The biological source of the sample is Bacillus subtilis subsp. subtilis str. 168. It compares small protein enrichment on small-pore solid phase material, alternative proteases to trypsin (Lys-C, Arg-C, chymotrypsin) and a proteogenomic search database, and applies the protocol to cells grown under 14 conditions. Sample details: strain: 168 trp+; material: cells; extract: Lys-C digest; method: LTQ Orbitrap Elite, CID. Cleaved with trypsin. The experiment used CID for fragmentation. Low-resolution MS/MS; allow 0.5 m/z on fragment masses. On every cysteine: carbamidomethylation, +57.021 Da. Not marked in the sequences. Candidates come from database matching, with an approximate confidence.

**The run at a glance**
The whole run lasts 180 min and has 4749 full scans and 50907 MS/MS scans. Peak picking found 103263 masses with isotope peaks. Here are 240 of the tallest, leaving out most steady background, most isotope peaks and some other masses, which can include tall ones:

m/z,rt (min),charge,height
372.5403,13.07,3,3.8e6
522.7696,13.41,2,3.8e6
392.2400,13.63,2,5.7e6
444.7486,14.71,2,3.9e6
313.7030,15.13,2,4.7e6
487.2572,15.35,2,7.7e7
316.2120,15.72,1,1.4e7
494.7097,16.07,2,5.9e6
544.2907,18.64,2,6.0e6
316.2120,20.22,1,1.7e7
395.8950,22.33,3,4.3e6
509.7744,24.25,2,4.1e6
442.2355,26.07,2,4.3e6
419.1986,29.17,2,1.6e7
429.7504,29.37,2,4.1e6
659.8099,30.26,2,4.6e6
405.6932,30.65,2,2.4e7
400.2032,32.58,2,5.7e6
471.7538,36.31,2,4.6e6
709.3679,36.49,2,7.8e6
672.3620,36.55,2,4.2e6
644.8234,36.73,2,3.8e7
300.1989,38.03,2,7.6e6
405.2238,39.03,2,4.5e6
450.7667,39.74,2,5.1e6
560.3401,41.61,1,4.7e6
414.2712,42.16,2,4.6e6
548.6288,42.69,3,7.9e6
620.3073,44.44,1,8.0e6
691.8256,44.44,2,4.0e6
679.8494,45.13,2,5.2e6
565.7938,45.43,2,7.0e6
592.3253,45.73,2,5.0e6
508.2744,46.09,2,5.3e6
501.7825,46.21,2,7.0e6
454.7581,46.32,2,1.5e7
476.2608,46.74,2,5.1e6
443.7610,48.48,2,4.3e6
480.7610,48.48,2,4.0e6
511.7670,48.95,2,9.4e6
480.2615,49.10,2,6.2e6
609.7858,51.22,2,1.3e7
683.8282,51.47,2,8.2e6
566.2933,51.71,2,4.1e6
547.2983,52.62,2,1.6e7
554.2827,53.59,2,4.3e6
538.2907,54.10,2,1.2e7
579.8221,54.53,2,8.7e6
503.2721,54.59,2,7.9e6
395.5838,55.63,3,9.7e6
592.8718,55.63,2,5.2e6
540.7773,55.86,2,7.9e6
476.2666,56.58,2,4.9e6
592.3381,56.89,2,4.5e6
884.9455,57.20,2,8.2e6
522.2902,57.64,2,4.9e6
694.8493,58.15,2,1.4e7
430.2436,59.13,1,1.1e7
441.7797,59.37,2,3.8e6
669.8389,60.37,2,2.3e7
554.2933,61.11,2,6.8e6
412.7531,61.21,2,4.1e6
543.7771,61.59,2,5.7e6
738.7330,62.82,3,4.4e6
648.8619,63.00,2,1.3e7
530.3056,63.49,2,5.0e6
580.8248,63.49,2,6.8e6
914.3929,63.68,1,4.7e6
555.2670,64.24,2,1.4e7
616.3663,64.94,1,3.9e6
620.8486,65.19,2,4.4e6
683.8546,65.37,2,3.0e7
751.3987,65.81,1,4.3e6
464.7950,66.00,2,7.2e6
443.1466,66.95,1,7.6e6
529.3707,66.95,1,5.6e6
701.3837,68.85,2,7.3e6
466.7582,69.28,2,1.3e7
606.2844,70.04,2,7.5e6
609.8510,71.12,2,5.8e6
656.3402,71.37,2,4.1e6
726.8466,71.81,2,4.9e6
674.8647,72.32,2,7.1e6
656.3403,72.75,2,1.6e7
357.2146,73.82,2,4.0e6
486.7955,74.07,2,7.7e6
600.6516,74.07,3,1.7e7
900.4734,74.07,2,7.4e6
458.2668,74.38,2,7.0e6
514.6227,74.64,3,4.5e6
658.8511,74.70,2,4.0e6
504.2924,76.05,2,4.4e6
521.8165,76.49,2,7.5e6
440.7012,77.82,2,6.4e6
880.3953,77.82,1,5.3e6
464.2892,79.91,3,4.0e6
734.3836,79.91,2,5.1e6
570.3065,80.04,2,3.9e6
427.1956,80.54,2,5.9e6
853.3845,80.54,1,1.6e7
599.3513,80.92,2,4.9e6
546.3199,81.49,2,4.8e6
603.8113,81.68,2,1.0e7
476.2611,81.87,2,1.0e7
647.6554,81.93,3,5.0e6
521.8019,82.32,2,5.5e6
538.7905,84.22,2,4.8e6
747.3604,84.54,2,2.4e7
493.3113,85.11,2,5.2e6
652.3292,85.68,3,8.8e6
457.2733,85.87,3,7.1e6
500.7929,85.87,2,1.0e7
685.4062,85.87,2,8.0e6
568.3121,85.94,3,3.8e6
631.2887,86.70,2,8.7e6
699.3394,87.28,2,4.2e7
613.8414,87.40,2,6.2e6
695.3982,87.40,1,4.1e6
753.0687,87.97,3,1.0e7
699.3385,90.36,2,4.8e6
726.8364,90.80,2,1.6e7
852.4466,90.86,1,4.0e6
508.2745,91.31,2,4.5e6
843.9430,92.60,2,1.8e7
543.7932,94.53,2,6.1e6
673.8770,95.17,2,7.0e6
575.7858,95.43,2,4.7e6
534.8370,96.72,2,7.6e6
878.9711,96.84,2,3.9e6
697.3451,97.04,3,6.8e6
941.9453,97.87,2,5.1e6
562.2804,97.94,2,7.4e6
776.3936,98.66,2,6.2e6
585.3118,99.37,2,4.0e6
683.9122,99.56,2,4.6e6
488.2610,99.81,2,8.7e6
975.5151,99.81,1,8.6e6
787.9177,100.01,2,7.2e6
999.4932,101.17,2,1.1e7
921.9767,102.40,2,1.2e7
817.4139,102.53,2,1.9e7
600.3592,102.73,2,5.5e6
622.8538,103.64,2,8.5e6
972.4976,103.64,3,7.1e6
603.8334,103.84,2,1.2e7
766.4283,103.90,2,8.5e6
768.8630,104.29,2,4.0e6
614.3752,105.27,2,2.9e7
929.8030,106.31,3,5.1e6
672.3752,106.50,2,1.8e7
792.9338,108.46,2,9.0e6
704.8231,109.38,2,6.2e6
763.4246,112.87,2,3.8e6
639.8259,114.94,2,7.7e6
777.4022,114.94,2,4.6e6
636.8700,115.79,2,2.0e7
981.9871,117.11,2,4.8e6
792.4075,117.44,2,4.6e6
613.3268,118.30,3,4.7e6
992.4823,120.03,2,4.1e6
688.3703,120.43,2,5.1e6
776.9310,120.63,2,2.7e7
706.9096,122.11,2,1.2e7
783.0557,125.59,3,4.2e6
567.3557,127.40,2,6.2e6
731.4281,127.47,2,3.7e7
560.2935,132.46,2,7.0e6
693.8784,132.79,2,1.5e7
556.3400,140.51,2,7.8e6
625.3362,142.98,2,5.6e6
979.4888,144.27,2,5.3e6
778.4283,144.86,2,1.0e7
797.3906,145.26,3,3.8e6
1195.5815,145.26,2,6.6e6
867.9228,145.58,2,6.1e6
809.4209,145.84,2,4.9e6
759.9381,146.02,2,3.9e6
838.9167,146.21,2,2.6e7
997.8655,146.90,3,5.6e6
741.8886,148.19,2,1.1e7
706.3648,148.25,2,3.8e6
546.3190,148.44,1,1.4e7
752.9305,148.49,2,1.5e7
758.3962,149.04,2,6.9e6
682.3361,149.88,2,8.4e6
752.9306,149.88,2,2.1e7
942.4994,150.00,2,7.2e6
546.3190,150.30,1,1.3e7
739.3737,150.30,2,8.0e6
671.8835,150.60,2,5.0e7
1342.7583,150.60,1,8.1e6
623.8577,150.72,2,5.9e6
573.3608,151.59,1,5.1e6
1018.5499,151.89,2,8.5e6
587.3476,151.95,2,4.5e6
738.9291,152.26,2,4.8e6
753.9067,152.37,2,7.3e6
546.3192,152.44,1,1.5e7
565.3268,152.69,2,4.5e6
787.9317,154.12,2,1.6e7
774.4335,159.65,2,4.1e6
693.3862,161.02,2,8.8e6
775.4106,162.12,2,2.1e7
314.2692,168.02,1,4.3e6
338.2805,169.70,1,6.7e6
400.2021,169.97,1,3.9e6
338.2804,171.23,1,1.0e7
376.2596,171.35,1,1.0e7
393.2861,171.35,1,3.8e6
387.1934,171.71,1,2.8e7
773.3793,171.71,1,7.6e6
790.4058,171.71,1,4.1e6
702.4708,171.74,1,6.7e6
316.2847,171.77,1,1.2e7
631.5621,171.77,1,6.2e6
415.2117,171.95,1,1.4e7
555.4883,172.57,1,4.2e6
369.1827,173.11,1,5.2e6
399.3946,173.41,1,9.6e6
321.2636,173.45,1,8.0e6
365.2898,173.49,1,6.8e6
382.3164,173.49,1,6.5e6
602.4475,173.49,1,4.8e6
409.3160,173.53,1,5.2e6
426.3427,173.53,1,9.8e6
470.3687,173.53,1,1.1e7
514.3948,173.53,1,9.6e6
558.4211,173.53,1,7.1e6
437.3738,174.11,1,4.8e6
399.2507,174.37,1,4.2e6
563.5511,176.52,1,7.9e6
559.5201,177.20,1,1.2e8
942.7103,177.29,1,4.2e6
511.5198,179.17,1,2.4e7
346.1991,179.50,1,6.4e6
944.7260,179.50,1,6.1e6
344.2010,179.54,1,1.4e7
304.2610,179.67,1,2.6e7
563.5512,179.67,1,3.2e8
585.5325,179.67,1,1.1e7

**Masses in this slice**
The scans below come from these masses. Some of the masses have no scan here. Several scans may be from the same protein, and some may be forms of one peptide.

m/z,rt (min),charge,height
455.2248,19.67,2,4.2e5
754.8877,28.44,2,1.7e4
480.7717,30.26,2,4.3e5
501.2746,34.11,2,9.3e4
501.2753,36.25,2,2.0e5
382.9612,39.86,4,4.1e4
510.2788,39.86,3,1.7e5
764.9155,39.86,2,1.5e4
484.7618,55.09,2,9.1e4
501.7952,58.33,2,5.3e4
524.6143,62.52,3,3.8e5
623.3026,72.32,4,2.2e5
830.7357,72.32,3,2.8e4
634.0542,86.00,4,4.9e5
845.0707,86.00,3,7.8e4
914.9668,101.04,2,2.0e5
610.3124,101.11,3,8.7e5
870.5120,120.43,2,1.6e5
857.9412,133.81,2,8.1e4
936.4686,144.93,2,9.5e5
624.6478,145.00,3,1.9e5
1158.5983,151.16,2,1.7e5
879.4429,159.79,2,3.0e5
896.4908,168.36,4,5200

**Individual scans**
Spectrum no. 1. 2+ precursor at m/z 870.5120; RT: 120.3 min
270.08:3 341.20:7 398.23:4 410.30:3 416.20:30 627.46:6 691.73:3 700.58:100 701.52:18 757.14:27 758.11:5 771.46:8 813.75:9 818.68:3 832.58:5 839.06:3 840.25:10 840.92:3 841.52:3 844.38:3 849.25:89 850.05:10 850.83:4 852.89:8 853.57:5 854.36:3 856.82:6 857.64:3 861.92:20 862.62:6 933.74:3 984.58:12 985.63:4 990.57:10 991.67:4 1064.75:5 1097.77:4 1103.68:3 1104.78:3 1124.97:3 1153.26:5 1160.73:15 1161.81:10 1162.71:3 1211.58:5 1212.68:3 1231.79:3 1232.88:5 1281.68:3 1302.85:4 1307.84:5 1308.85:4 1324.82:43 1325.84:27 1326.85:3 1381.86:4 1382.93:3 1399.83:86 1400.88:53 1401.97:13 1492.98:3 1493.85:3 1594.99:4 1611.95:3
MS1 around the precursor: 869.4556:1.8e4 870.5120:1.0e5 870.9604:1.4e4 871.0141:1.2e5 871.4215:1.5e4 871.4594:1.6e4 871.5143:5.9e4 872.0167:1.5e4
Marked peaks:
  341.20 b3+
  398.23 y4-H2O+
  410.30 a4+
  416.20 y4+
  700.58 y14++
  757.14 y15++
  813.75 y16++
  832.58 y7+
  990.57 y9+
  991.67 y9+ isotope
  1064.75 b11+
  1103.68 y10+
  1160.73 y11+
  1161.81 y11+ isotope
  1211.58 b12+
  1212.68 b12+ isotope
  1231.79 y12+
  1302.85 y13+
  1307.84 b13-NH3+
  1308.85 b13-NH3+ isotope
  1324.82 b13+
  1325.84 b13+ isotope
  1381.86 y14-H2O+
  1382.93 y14-H2O+ isotope
  1399.83 y14+
  1400.88 y14+ isotope
  1492.98 b15+
  1493.85 b15+ isotope
Suggested sequence: (carb)-AIIPAAGLGTRFLPATK
Reliability: strong

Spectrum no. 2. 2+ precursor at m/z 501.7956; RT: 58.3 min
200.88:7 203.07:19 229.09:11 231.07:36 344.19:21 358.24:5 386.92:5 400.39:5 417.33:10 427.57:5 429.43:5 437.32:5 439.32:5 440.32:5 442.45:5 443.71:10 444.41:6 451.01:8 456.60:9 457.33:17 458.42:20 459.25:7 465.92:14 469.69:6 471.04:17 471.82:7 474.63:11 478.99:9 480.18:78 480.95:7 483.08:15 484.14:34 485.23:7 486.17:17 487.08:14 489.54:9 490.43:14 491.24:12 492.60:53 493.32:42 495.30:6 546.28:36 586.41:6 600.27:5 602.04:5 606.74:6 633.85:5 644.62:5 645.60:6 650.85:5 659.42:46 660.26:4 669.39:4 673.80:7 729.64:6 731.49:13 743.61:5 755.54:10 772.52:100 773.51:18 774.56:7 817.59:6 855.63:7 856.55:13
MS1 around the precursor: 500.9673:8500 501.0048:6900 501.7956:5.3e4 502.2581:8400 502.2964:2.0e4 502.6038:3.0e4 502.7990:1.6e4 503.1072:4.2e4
Marked peaks:
  203.07 a2+
  229.09 y2-NH3+
  231.07 b2+
  344.19 b3+
  417.33 y3+
  439.32 b4-H2O+
  457.33 b4+
  492.60 precursor-H2O++
  546.28 y4+
  586.41 b5+
  659.42 y5+
  660.26 y5+ isotope
  755.54 y6-NH3+
  772.52 y6+
  773.51 y6+ isotope
  856.55 b7+
Suggested sequence: TELLEK(carb)VK
Reliability: strong

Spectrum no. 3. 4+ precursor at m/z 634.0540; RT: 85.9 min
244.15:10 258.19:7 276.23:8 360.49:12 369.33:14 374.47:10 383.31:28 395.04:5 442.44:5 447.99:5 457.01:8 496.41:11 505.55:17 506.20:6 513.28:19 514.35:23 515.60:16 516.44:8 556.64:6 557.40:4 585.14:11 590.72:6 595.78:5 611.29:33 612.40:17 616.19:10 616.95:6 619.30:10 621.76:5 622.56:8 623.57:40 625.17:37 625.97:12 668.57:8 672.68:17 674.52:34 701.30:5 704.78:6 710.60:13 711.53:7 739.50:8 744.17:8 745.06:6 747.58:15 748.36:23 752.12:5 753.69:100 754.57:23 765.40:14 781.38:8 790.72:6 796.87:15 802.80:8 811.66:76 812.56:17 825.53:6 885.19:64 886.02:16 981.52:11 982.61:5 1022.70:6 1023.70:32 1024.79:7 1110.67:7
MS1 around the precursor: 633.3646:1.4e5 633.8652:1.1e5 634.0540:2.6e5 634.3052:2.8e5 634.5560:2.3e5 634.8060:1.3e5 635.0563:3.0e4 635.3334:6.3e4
Marked peaks:
  258.19 y2-H2O+
  276.23 y2+
  383.31 b6++
  513.28 b4+
  514.35 b8++
  595.78 b9++
  611.29 b5-NH3+
  612.40 b5-NH3+ isotope
  672.68 y11++ or b16+++
  674.52 y16+++
  710.60 b17+++
  748.36 b6-NH3+
  753.69 y12++ or b18+++
  765.40 b6+
  811.66 y13++
  885.19 y14++
Suggested sequence: (carb)-RAIEDHFDYSPELERNLEEK
Reliability: moderate

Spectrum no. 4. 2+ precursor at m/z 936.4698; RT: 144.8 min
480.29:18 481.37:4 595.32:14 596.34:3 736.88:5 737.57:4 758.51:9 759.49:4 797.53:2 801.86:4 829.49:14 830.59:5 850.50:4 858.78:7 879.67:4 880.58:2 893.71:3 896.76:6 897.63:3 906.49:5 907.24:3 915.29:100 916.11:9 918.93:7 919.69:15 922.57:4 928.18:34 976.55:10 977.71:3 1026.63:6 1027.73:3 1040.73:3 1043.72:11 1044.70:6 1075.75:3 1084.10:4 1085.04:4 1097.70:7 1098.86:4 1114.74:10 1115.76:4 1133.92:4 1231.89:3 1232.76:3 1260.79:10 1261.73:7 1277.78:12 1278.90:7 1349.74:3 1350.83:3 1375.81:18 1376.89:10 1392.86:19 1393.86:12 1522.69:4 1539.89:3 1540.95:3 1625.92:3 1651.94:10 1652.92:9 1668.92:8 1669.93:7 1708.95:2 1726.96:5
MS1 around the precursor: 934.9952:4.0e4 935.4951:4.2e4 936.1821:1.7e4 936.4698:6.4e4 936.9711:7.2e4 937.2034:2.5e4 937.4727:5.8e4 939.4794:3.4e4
Marked peaks:
  480.29 y4+
  481.37 y4+ isotope
  595.32 y5+
  596.34 y5+ isotope
  758.51 y6+
  759.49 y6+ isotope
  797.53 b6+
  829.49 y7+
  830.59 y7+ isotope
  879.67 b7-NH3+
  880.58 b7-NH3+ isotope
  976.55 y8+
  977.71 y8+ isotope
  1026.63 b8-NH3+
  1027.73 b8-NH3+ isotope
  1043.72 b8+
  1044.70 b8+ isotope
  1075.75 y9+
  1097.70 b9-NH3+
  1098.86 b9-NH3+ isotope
  1114.74 b9+
  1115.76 b9+ isotope
  1260.79 b10-NH3+
  1261.73 b10-NH3+ isotope
  1277.78 b10+
  1278.90 b10+ isotope
  1375.81 b11-NH3+
  1376.89 b11-NH3+ isotope
  1392.86 b11+
  1393.86 b11+ isotope
  1539.89 b12+
  1540.95 b12+ isotope
  1651.94 b13-NH3+
  1652.92 b13-NH3+ isotope
  1668.92 b13+
  1669.93 b13+ isotope
  1708.95 b14-NH3+
Suggested sequence: (carb)-LNEIQRVFAYDFEGK
Reliability: strong

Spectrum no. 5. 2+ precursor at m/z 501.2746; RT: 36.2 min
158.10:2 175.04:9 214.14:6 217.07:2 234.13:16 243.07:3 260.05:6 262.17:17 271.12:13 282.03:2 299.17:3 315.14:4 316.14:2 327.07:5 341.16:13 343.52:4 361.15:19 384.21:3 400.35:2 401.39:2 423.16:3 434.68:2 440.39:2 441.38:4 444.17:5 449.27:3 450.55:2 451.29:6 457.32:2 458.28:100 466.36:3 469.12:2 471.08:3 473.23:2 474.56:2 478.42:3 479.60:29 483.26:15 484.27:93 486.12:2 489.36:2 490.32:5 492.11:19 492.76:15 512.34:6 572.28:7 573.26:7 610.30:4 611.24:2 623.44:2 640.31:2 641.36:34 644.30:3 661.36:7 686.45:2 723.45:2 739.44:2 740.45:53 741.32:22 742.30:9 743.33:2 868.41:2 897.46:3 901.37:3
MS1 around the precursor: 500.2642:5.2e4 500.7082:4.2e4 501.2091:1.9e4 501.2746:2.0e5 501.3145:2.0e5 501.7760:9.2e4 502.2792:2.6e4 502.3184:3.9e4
Marked peaks:
  234.13 a2+
  262.17 b2+
  341.16 y3+
  361.15 b3+
  490.32 b4+
  492.11 precursor-H2O++
  512.34 y4+
  623.44 y5-H2O+
  641.36 y5+
  644.30 b5-NH3+
  661.36 b5+
  740.45 y6+
  741.32 y6+ isotope
Suggested sequence: NFVEK(carb)PPK
Reliability: strong

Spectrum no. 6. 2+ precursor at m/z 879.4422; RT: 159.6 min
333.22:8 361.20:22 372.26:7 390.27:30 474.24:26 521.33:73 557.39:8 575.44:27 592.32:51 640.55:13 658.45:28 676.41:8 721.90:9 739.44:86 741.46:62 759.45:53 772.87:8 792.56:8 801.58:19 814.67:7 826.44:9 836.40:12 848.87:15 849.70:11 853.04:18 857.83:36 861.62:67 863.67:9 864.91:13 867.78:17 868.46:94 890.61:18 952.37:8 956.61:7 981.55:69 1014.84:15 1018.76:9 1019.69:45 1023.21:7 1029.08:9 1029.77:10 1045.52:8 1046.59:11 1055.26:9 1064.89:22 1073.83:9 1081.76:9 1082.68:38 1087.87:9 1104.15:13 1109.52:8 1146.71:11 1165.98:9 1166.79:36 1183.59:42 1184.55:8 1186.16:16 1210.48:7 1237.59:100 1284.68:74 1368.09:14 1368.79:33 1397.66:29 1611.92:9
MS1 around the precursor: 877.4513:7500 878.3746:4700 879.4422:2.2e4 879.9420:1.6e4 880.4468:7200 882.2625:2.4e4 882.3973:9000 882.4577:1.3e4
Marked peaks:
  333.22 a3+
  361.20 b3+
  372.26 y3-H2O+
  390.27 y3+
  474.24 b4+
  521.33 y4+
  557.39 b5-H2O+
  575.44 b5+
  592.32 y5+
  658.45 b6-H2O+
  676.41 b6+
  739.44 y6+
  759.45 b7-H2O+
  772.87 y13++
  792.56 y14-H2O++
  801.58 y14++
  868.46 y7+
  890.61 b8+
  981.55 y8+
  1019.69 b9+
  1082.68 y9+
  1166.79 b10+
  1183.59 y10+
  1184.55 y10+ isotope
  1237.59 b11+
  1284.68 y11+
  1368.79 b12+
  1397.66 y12+
  1611.92 b14+
Suggested sequence: (carb)-LGFITTTLEFAMQDK
Reliability: strong

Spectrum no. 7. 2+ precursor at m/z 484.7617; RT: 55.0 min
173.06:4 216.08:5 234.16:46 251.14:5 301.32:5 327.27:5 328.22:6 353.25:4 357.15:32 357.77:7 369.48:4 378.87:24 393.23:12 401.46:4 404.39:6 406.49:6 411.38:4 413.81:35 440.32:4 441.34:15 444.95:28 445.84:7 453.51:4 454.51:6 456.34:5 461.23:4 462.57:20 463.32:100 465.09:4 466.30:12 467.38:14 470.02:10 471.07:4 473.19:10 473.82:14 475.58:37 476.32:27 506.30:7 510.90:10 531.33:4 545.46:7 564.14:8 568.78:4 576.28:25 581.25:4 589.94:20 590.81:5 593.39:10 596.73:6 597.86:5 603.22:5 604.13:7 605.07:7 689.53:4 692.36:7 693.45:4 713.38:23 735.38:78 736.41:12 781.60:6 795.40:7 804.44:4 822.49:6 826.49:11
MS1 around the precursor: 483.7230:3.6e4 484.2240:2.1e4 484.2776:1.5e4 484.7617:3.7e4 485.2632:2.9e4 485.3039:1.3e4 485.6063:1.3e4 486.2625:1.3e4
Marked peaks:
  234.16 y2+
  357.15 y6++
  393.23 b3+
  413.81 y7++
  463.32 y4+
  475.58 precursor-H2O++
  506.30 b4+
  576.28 y5+
  713.38 y6+
  735.38 b6+
  736.41 b6+ isotope
  804.44 b7-H2O+
  822.49 b7+
  826.49 y7+
Suggested sequence: (carb)-VLHINDSK
Reliability: strong

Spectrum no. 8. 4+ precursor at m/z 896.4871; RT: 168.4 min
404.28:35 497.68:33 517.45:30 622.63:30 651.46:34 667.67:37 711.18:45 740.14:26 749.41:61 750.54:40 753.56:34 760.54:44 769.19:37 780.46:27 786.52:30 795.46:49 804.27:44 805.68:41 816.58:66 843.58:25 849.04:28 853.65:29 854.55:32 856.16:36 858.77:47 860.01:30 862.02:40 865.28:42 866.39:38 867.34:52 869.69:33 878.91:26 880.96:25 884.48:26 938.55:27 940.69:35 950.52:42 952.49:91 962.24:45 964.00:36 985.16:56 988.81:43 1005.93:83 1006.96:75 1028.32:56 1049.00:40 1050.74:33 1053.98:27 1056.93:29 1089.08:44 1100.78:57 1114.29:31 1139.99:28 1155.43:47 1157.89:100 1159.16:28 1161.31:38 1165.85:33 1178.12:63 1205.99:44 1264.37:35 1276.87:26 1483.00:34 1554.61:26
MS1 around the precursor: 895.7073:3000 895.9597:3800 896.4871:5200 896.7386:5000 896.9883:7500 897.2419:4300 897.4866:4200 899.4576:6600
Marked peaks: no assignments
Suggested sequence: no confident match

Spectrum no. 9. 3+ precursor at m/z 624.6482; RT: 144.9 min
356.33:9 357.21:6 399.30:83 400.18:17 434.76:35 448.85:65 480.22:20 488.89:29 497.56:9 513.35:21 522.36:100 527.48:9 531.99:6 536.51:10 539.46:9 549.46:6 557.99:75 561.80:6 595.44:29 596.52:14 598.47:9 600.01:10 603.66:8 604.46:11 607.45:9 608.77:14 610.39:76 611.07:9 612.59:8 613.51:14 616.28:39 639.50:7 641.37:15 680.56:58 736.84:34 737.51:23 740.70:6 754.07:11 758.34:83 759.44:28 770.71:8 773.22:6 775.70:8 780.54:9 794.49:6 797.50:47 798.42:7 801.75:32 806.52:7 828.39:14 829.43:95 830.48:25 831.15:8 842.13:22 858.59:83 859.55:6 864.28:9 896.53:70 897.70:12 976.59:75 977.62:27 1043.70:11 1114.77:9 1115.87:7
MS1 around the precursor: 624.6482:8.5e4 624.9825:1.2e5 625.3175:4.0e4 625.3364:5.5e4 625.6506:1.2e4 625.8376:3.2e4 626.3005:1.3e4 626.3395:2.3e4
The same neutral mass as scan 4, at another charge and at about the same time. The peaks in common include scan 4's b6+, b8+, b9+, y4+, y5+, y6+, y7+ and y8+.
Marked peaks:
  399.30 b6++
  448.85 b7++
  480.22 y4+
  488.89 y8++
  513.35 b4+
  522.36 b8++
  557.99 b9++
  595.44 y5+
  596.52 y5+ isotope
  607.45 y10-H2O++
  616.28 y10++
  639.50 b10++
  641.37 b5+
  680.56 y11++
  736.84 y12++
  758.34 y6+
  759.44 y6+ isotope
  770.71 b12++
  780.54 b6-NH3+
  797.50 b6+
  798.42 b6+ isotope
  801.75 y13++
  829.43 y7+
  830.48 y7+ isotope
  858.59 y14++
  896.53 b7+
  897.70 b7+ isotope
  976.59 y8+
  977.62 y8+ isotope
  1043.70 b8+
  1114.77 b9+
  1115.87 b9+ isotope
Suggested sequence: (carb)-LNEIQRVFAYDFEGK
Reliability: strong

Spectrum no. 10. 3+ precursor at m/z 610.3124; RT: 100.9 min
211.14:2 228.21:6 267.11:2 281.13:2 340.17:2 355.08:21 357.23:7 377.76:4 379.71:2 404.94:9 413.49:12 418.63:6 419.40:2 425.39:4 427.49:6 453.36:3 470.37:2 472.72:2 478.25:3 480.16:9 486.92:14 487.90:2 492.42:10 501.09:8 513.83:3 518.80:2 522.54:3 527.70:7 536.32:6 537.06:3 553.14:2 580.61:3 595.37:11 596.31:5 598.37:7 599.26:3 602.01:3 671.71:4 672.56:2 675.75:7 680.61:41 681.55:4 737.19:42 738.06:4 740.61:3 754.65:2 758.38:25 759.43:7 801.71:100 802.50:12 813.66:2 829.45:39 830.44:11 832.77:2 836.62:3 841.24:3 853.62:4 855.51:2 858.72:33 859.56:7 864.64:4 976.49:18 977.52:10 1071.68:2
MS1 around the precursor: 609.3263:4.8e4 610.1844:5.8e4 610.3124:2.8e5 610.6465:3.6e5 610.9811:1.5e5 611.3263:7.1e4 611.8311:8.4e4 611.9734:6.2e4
Against scan 9, the neutral mass is about 43.01 Da lighter. Recurring here: scan 9's y5+, y6+, y7+, y8+, y11++, y12++, y13++ and y14++. Shifted by that mass, divided by the ion's charge: scan 9's b4+ to 470.37, b5+ to 598.37, b6++ to 377.76, b7+ to 853.62, b7++ to 427.49.
Marked peaks:
  211.14 b2-NH3+
  228.21 b2+
  340.17 b3-NH3+
  357.23 b3+
  377.76 b6++
  427.49 b7++
  470.37 b4+
  536.32 b9++
  595.37 y5+
  596.31 y5+ isotope
  598.37 b5+
  599.26 b5+ isotope
  680.61 y11++
  737.19 y12++
  758.38 y6+
  759.43 y6+ isotope
  801.71 y13++
  829.45 y7+
  830.44 y7+ isotope
  853.62 b7+
  858.72 y14++
  976.49 y8+
  977.52 y8+ isotope
  1071.68 b9+
Suggested sequence: LNEIQRVFAYDFEGK
Reliability: very strong

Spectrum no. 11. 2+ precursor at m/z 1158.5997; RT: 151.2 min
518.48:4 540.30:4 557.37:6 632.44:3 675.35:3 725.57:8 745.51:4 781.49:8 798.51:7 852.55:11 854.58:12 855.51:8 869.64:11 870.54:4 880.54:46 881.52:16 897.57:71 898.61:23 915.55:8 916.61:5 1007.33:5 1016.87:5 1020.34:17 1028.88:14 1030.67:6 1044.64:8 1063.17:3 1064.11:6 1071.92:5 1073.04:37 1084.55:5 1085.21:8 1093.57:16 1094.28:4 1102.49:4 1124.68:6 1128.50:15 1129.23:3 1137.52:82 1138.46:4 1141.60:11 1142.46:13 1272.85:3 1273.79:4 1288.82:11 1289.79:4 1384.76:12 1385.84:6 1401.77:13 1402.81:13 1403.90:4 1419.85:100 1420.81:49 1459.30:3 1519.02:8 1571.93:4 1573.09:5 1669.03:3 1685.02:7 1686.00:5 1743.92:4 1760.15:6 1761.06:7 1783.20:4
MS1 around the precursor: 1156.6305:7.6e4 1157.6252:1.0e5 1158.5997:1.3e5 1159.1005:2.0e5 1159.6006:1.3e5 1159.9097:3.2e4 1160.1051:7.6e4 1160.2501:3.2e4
Marked peaks:
  518.48 y4+
  540.30 b4-NH3+
  557.37 b4+
  632.44 y5+
  745.51 y6+
  781.49 b6-NH3+
  798.51 b6+
  869.64 a7+
  880.54 b7-NH3+ or y15++
  897.57 b7+
  915.55 y8+
  916.61 y8+ isotope
  1028.88 b17++
  1044.64 y9+
  1073.04 y18++
  1124.68 b9-NH3+
  1141.60 b9+
  1272.85 b10+
  1384.76 b11-NH3+
  1385.84 b11-NH3+ isotope
  1401.77 b11+
  1419.85 y12+
  1420.81 y12+ isotope
  1571.93 b13+
  1685.02 b14+
  1686.00 b14+ isotope
  1760.15 y15+
  1761.06 y15+ isotope
Suggested sequence: (carb)-ELRDQLVPFMEGLLNKEEI
Reliability: moderate

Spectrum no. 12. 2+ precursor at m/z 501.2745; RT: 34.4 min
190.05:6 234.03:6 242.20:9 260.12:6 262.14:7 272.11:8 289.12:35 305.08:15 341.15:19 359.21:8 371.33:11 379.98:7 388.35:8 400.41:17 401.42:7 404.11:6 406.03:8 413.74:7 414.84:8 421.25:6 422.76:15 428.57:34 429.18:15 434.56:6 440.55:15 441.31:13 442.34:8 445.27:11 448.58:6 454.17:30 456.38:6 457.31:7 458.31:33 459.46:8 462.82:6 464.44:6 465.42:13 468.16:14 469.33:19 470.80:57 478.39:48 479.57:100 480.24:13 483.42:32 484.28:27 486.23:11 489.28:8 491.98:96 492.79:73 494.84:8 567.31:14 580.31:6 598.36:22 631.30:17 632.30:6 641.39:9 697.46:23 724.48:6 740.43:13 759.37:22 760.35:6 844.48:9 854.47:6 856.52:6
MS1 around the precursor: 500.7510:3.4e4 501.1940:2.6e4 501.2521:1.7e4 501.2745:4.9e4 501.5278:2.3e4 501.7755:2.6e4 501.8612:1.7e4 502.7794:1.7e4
Marked peaks:
  305.08 b2+
  341.15 y3+
  404.11 b3+
  422.76 y7++
  469.33 y4+
  491.98 precursor-H2O++
  580.31 y5-H2O+
  598.36 y5+
  697.46 y6+
  740.43 b6-H2O+
  844.48 y7+
Suggested sequence: (carb)-NFVEKPPK
Reliability: moderate

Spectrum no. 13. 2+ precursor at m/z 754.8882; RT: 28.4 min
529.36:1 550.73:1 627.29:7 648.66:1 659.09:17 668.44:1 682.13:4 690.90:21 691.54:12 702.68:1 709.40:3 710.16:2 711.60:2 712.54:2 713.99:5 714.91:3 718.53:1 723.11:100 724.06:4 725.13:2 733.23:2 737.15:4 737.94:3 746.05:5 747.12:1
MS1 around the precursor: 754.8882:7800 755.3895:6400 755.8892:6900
Marked peaks: no assignments
Suggested sequence: no confident match

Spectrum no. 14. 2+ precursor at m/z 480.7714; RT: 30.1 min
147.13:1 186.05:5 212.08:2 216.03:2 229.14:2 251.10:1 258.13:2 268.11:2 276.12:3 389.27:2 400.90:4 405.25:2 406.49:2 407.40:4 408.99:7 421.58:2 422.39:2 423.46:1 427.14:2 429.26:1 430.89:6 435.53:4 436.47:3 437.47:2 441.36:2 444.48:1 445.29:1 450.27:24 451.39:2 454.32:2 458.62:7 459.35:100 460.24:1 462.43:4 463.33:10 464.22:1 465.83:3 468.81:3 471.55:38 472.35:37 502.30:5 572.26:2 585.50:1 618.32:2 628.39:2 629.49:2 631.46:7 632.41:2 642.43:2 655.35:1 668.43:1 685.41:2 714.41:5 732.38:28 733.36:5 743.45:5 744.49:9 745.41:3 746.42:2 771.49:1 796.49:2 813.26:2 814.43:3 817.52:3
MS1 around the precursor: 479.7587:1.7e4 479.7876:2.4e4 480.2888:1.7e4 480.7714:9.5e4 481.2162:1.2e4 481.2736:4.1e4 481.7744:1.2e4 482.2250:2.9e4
Marked peaks:
  258.13 y2-H2O+
  276.12 y2+
  389.27 y3+
  430.89 y7++
  459.35 b4+
  460.24 b4+ isotope
  471.55 precursor-H2O++
  502.30 y4+
  631.46 y5+
  632.41 y5+ isotope
  714.41 y6-H2O+
  732.38 y6+
  733.36 y6+ isotope
  796.49 b7-H2O+
  814.43 b7+
Suggested sequence: (carb)-GKTELLEK
Reliability: strong

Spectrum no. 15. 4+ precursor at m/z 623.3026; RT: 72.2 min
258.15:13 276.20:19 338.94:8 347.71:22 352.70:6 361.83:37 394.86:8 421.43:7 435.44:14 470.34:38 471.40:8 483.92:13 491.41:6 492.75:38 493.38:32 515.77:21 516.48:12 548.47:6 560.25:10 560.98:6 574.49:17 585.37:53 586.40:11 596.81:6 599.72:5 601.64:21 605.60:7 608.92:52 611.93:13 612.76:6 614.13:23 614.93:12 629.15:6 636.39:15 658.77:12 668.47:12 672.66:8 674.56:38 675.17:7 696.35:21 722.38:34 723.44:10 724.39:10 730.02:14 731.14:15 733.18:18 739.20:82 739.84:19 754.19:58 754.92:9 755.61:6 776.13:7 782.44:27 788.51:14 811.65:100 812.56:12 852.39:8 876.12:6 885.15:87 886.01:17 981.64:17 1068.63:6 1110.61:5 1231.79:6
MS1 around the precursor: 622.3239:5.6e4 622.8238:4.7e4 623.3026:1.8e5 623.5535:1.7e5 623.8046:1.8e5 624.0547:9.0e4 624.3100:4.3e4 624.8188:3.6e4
Marked peaks:
  258.15 y2-H2O+
  276.20 y2+
  361.83 b6++
  394.86 y6++
  435.44 b7++
  470.34 b4+
  471.40 b4+ isotope
  492.75 b8++
  515.77 y8++
  574.49 b9++
  585.37 b5+
  586.40 b5+ isotope
  608.92 b10-H2O++
  629.15 y10++
  636.39 y15+++
  672.66 y11++
  674.56 y16+++
  696.35 b17+++
  722.38 b6+
  723.44 b6+ isotope
  731.14 b12++
  739.20 b18+++
  754.19 y12++
  782.44 b19+++
  788.51 y6+
  811.65 y13++
  852.39 b7-NH3+ or b14++
  876.12 y14-H2O++
  885.15 y14++
Suggested sequence: RAIEDHFDYSPELERNLEEK
Reliability: very strong

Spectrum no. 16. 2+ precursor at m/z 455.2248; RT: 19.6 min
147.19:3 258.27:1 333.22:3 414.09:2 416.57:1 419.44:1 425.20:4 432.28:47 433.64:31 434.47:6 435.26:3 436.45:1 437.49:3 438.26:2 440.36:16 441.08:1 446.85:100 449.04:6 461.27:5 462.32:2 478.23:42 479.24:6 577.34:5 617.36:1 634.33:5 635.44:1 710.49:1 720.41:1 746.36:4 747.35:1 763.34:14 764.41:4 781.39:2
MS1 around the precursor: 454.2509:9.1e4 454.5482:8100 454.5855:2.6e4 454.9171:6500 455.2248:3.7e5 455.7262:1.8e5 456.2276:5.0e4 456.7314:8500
Marked peaks:
  147.19 y1+
  333.22 y3+
  432.28 y4+
  461.27 b3-NH3+
  462.32 b3-NH3+ isotope
  478.23 b3+
  479.24 b3+ isotope
  577.34 b4+
  634.33 b5+
  635.44 b5+ isotope
  746.36 b6-NH3+
  747.35 b6-NH3+ isotope
  763.34 b6+
  764.41 b6+ isotope
Suggested sequence: (carb)-RYDVGEK
Reliability: strong

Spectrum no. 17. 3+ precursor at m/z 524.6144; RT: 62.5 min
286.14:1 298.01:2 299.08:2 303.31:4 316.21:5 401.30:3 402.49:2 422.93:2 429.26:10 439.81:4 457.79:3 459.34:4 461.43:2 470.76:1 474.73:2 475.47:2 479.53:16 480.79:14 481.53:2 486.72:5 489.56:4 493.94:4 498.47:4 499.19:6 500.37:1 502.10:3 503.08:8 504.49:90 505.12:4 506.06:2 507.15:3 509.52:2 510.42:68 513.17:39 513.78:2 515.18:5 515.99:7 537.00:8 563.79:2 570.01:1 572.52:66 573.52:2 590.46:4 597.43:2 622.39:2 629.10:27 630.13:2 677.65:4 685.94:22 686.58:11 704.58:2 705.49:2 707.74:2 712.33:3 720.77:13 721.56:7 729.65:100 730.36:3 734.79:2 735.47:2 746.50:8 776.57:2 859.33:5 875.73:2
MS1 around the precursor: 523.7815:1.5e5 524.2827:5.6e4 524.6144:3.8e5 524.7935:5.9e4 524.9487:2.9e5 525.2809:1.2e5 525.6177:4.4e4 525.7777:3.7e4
Marked peaks:
  316.21 b3+
  429.26 b4+
  479.53 y7++
  480.79 y12-H2O+++
  537.00 y8++
  572.52 y9++
  629.10 y10++
  685.94 y11++
  720.77 y12-H2O++ or y12-NH3++
  729.65 y12++
Suggested sequence: (carb)-ASNLADIHYIRQK
Reliability: moderate

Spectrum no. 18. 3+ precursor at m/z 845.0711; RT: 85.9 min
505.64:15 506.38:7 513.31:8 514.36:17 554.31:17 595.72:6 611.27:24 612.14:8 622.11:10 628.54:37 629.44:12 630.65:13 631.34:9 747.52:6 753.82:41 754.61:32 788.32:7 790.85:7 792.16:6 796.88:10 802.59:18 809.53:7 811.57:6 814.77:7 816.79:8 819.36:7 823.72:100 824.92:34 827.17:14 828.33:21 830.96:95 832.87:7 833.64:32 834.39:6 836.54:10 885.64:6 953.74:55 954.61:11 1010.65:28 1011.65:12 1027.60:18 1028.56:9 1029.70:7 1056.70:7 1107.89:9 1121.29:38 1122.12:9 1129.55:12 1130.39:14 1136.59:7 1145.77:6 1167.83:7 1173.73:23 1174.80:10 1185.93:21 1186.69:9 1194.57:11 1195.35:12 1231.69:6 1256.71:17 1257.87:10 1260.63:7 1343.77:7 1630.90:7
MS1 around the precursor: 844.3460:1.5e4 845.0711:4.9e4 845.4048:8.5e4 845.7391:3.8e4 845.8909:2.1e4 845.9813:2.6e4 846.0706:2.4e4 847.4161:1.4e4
Marked peaks:
  513.31 b4+
  514.36 b8++
  611.27 b5-NH3+
  612.14 b5-NH3+ isotope
  628.54 b5+
  629.44 b5+ isotope
  747.52 b6-H2O+
  753.82 y12++ or b18+++
  802.59 y13-H2O++
  811.57 y13++
  953.74 y15++
  1027.60 b8+
  1028.56 b8+ isotope
  1129.55 b18++
  1167.83 y19++
  1173.73 b9-NH3+
  1174.80 b9-NH3+ isotope
  1256.71 y10+
  1257.87 y10+ isotope
  1260.63 b10-NH3+
  1343.77 y11+
Suggested sequence: (carb)-RAIEDHFDYSPELERNLEEK
Reliability: very weak

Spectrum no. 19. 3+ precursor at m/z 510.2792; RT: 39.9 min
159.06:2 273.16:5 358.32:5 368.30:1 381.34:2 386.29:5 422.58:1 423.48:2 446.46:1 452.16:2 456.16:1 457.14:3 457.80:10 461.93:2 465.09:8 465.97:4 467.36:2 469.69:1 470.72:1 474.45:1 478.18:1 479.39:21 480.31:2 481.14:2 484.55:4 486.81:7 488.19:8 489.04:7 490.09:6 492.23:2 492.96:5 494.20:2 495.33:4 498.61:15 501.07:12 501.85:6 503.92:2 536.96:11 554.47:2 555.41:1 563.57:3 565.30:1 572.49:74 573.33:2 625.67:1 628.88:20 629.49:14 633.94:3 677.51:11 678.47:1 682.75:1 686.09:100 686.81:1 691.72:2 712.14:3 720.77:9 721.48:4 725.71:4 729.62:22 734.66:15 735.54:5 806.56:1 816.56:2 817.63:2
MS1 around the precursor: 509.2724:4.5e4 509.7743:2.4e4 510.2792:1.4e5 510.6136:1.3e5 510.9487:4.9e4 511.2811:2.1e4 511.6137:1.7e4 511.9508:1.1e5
Marked peaks:
  273.16 b3+
  386.29 b4+
  457.14 b5+
  457.80 y11+++
  479.39 y7++
  536.96 y8++
  572.49 y9++
  628.88 y10++
  686.09 y11++
  720.77 y12-H2O++ or y12-NH3++
  729.62 y12++
Suggested sequence: ASNLADIHYIRQK
Reliability: very strong

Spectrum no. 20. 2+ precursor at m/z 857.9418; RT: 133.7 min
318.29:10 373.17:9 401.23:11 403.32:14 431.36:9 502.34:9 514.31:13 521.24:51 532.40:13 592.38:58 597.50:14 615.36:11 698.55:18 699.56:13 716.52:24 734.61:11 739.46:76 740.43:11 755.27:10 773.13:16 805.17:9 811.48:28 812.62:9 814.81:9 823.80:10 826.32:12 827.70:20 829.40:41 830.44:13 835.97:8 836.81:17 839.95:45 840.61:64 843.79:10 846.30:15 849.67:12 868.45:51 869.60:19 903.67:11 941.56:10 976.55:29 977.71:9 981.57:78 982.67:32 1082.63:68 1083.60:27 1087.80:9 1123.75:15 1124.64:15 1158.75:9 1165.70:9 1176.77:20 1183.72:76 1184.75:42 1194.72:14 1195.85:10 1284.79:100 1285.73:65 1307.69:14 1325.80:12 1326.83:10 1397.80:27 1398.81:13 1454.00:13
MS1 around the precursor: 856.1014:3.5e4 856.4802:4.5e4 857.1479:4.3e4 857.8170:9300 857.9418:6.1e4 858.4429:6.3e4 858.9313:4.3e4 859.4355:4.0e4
Compared with scan 6, this peptide measures about 43.00 Da lighter. Shared peaks include scan 6's y6+, y7+, y8+, y9+, y10+, y11+, y12+ and y13++. Shifted by that mass: that scan's b3+ to 318.29, b4+ to 431.36, b5+ to 532.40, b9+ to 976.55, b10+ to 1123.75.
Marked peaks:
  318.29 b3+
  403.32 a4+
  431.36 b4+
  514.31 b5-H2O+
  521.24 y4+
  532.40 b5+
  592.38 y5+
  615.36 b6-H2O+
  716.52 b7-H2O+
  734.61 b7+
  739.46 y6+
  740.43 y6+ isotope
  773.13 y13++
  868.45 y7+
  869.60 y7+ isotope
  976.55 b9+
  977.71 b9+ isotope
  981.57 y8+
  982.67 y8+ isotope
  1082.63 y9+
  1083.60 y9+ isotope
  1123.75 b10+
  1176.77 b11-H2O+
  1183.72 y10+
  1184.75 y10+ isotope
  1194.72 b11+
  1195.85 b11+ isotope
  1284.79 y11+
  1285.73 y11+ isotope
  1307.69 b12-H2O+
  1325.80 b12+
  1326.83 b12+ isotope
  1397.80 y12+
  1398.81 y12+ isotope
Suggested sequence: LGFITTTLEFAMQDK
Reliability: very strong

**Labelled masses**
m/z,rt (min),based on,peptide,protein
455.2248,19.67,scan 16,(carb)-RYDVGEK,gtaB
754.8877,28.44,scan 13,unknown,-
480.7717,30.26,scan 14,(carb)-GKTELLEK,gtaB
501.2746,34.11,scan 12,(carb)-NFVEKPPK (uncertain),"gtaB, if the peptide is right"
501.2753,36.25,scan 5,NFVEK(carb)PPK,gtaB
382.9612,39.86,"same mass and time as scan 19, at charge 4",ASNLADIHYIRQK,gtaB
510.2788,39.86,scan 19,ASNLADIHYIRQK,gtaB
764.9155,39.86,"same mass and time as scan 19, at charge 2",ASNLADIHYIRQK,gtaB
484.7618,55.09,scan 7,(carb)-VLHINDSK,nfo
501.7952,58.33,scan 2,TELLEK(carb)VK,gtaB
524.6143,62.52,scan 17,(carb)-ASNLADIHYIRQK (uncertain),"gtaB, if the peptide is right"
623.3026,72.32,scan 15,RAIEDHFDYSPELERNLEEK,gtaB
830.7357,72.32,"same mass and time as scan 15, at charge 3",RAIEDHFDYSPELERNLEEK,gtaB
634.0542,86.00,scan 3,(carb)-RAIEDHFDYSPELERNLEEK (uncertain),"gtaB, if the peptide is right"
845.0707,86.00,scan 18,(carb)-RAIEDHFDYSPELERNLEEK (only a guess),"gtaB, if the peptide is right"
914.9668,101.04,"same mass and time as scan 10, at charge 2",LNEIQRVFAYDFEGK,gtaB
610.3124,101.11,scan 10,LNEIQRVFAYDFEGK,gtaB
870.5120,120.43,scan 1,(carb)-AIIPAAGLGTRFLPATK,gtaB
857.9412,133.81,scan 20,LGFITTTLEFAMQDK,gtaB
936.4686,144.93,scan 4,(carb)-LNEIQRVFAYDFEGK,gtaB
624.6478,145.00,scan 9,(carb)-LNEIQRVFAYDFEGK,gtaB
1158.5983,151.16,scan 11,(carb)-ELRDQLVPFMEGLLNKEEI (uncertain),"gtaB, if the peptide is right"
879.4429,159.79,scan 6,(carb)-LGFITTTLEFAMQDK,gtaB
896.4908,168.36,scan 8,unknown,-

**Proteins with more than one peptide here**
- Scans 1, 2, 4, 5, 6, 9, 10, 14, 15, 16, 19 and 20: 9 peptides of UTP--glucose-1-phosphate uridylyltransferase (gtaB, Q05852). These scans cover residues 7-23, 62-91, 93-105, 187-194 and 237-273 of its 292 residues. Scans 3, 11, 12, 17 and 18 may belong here too.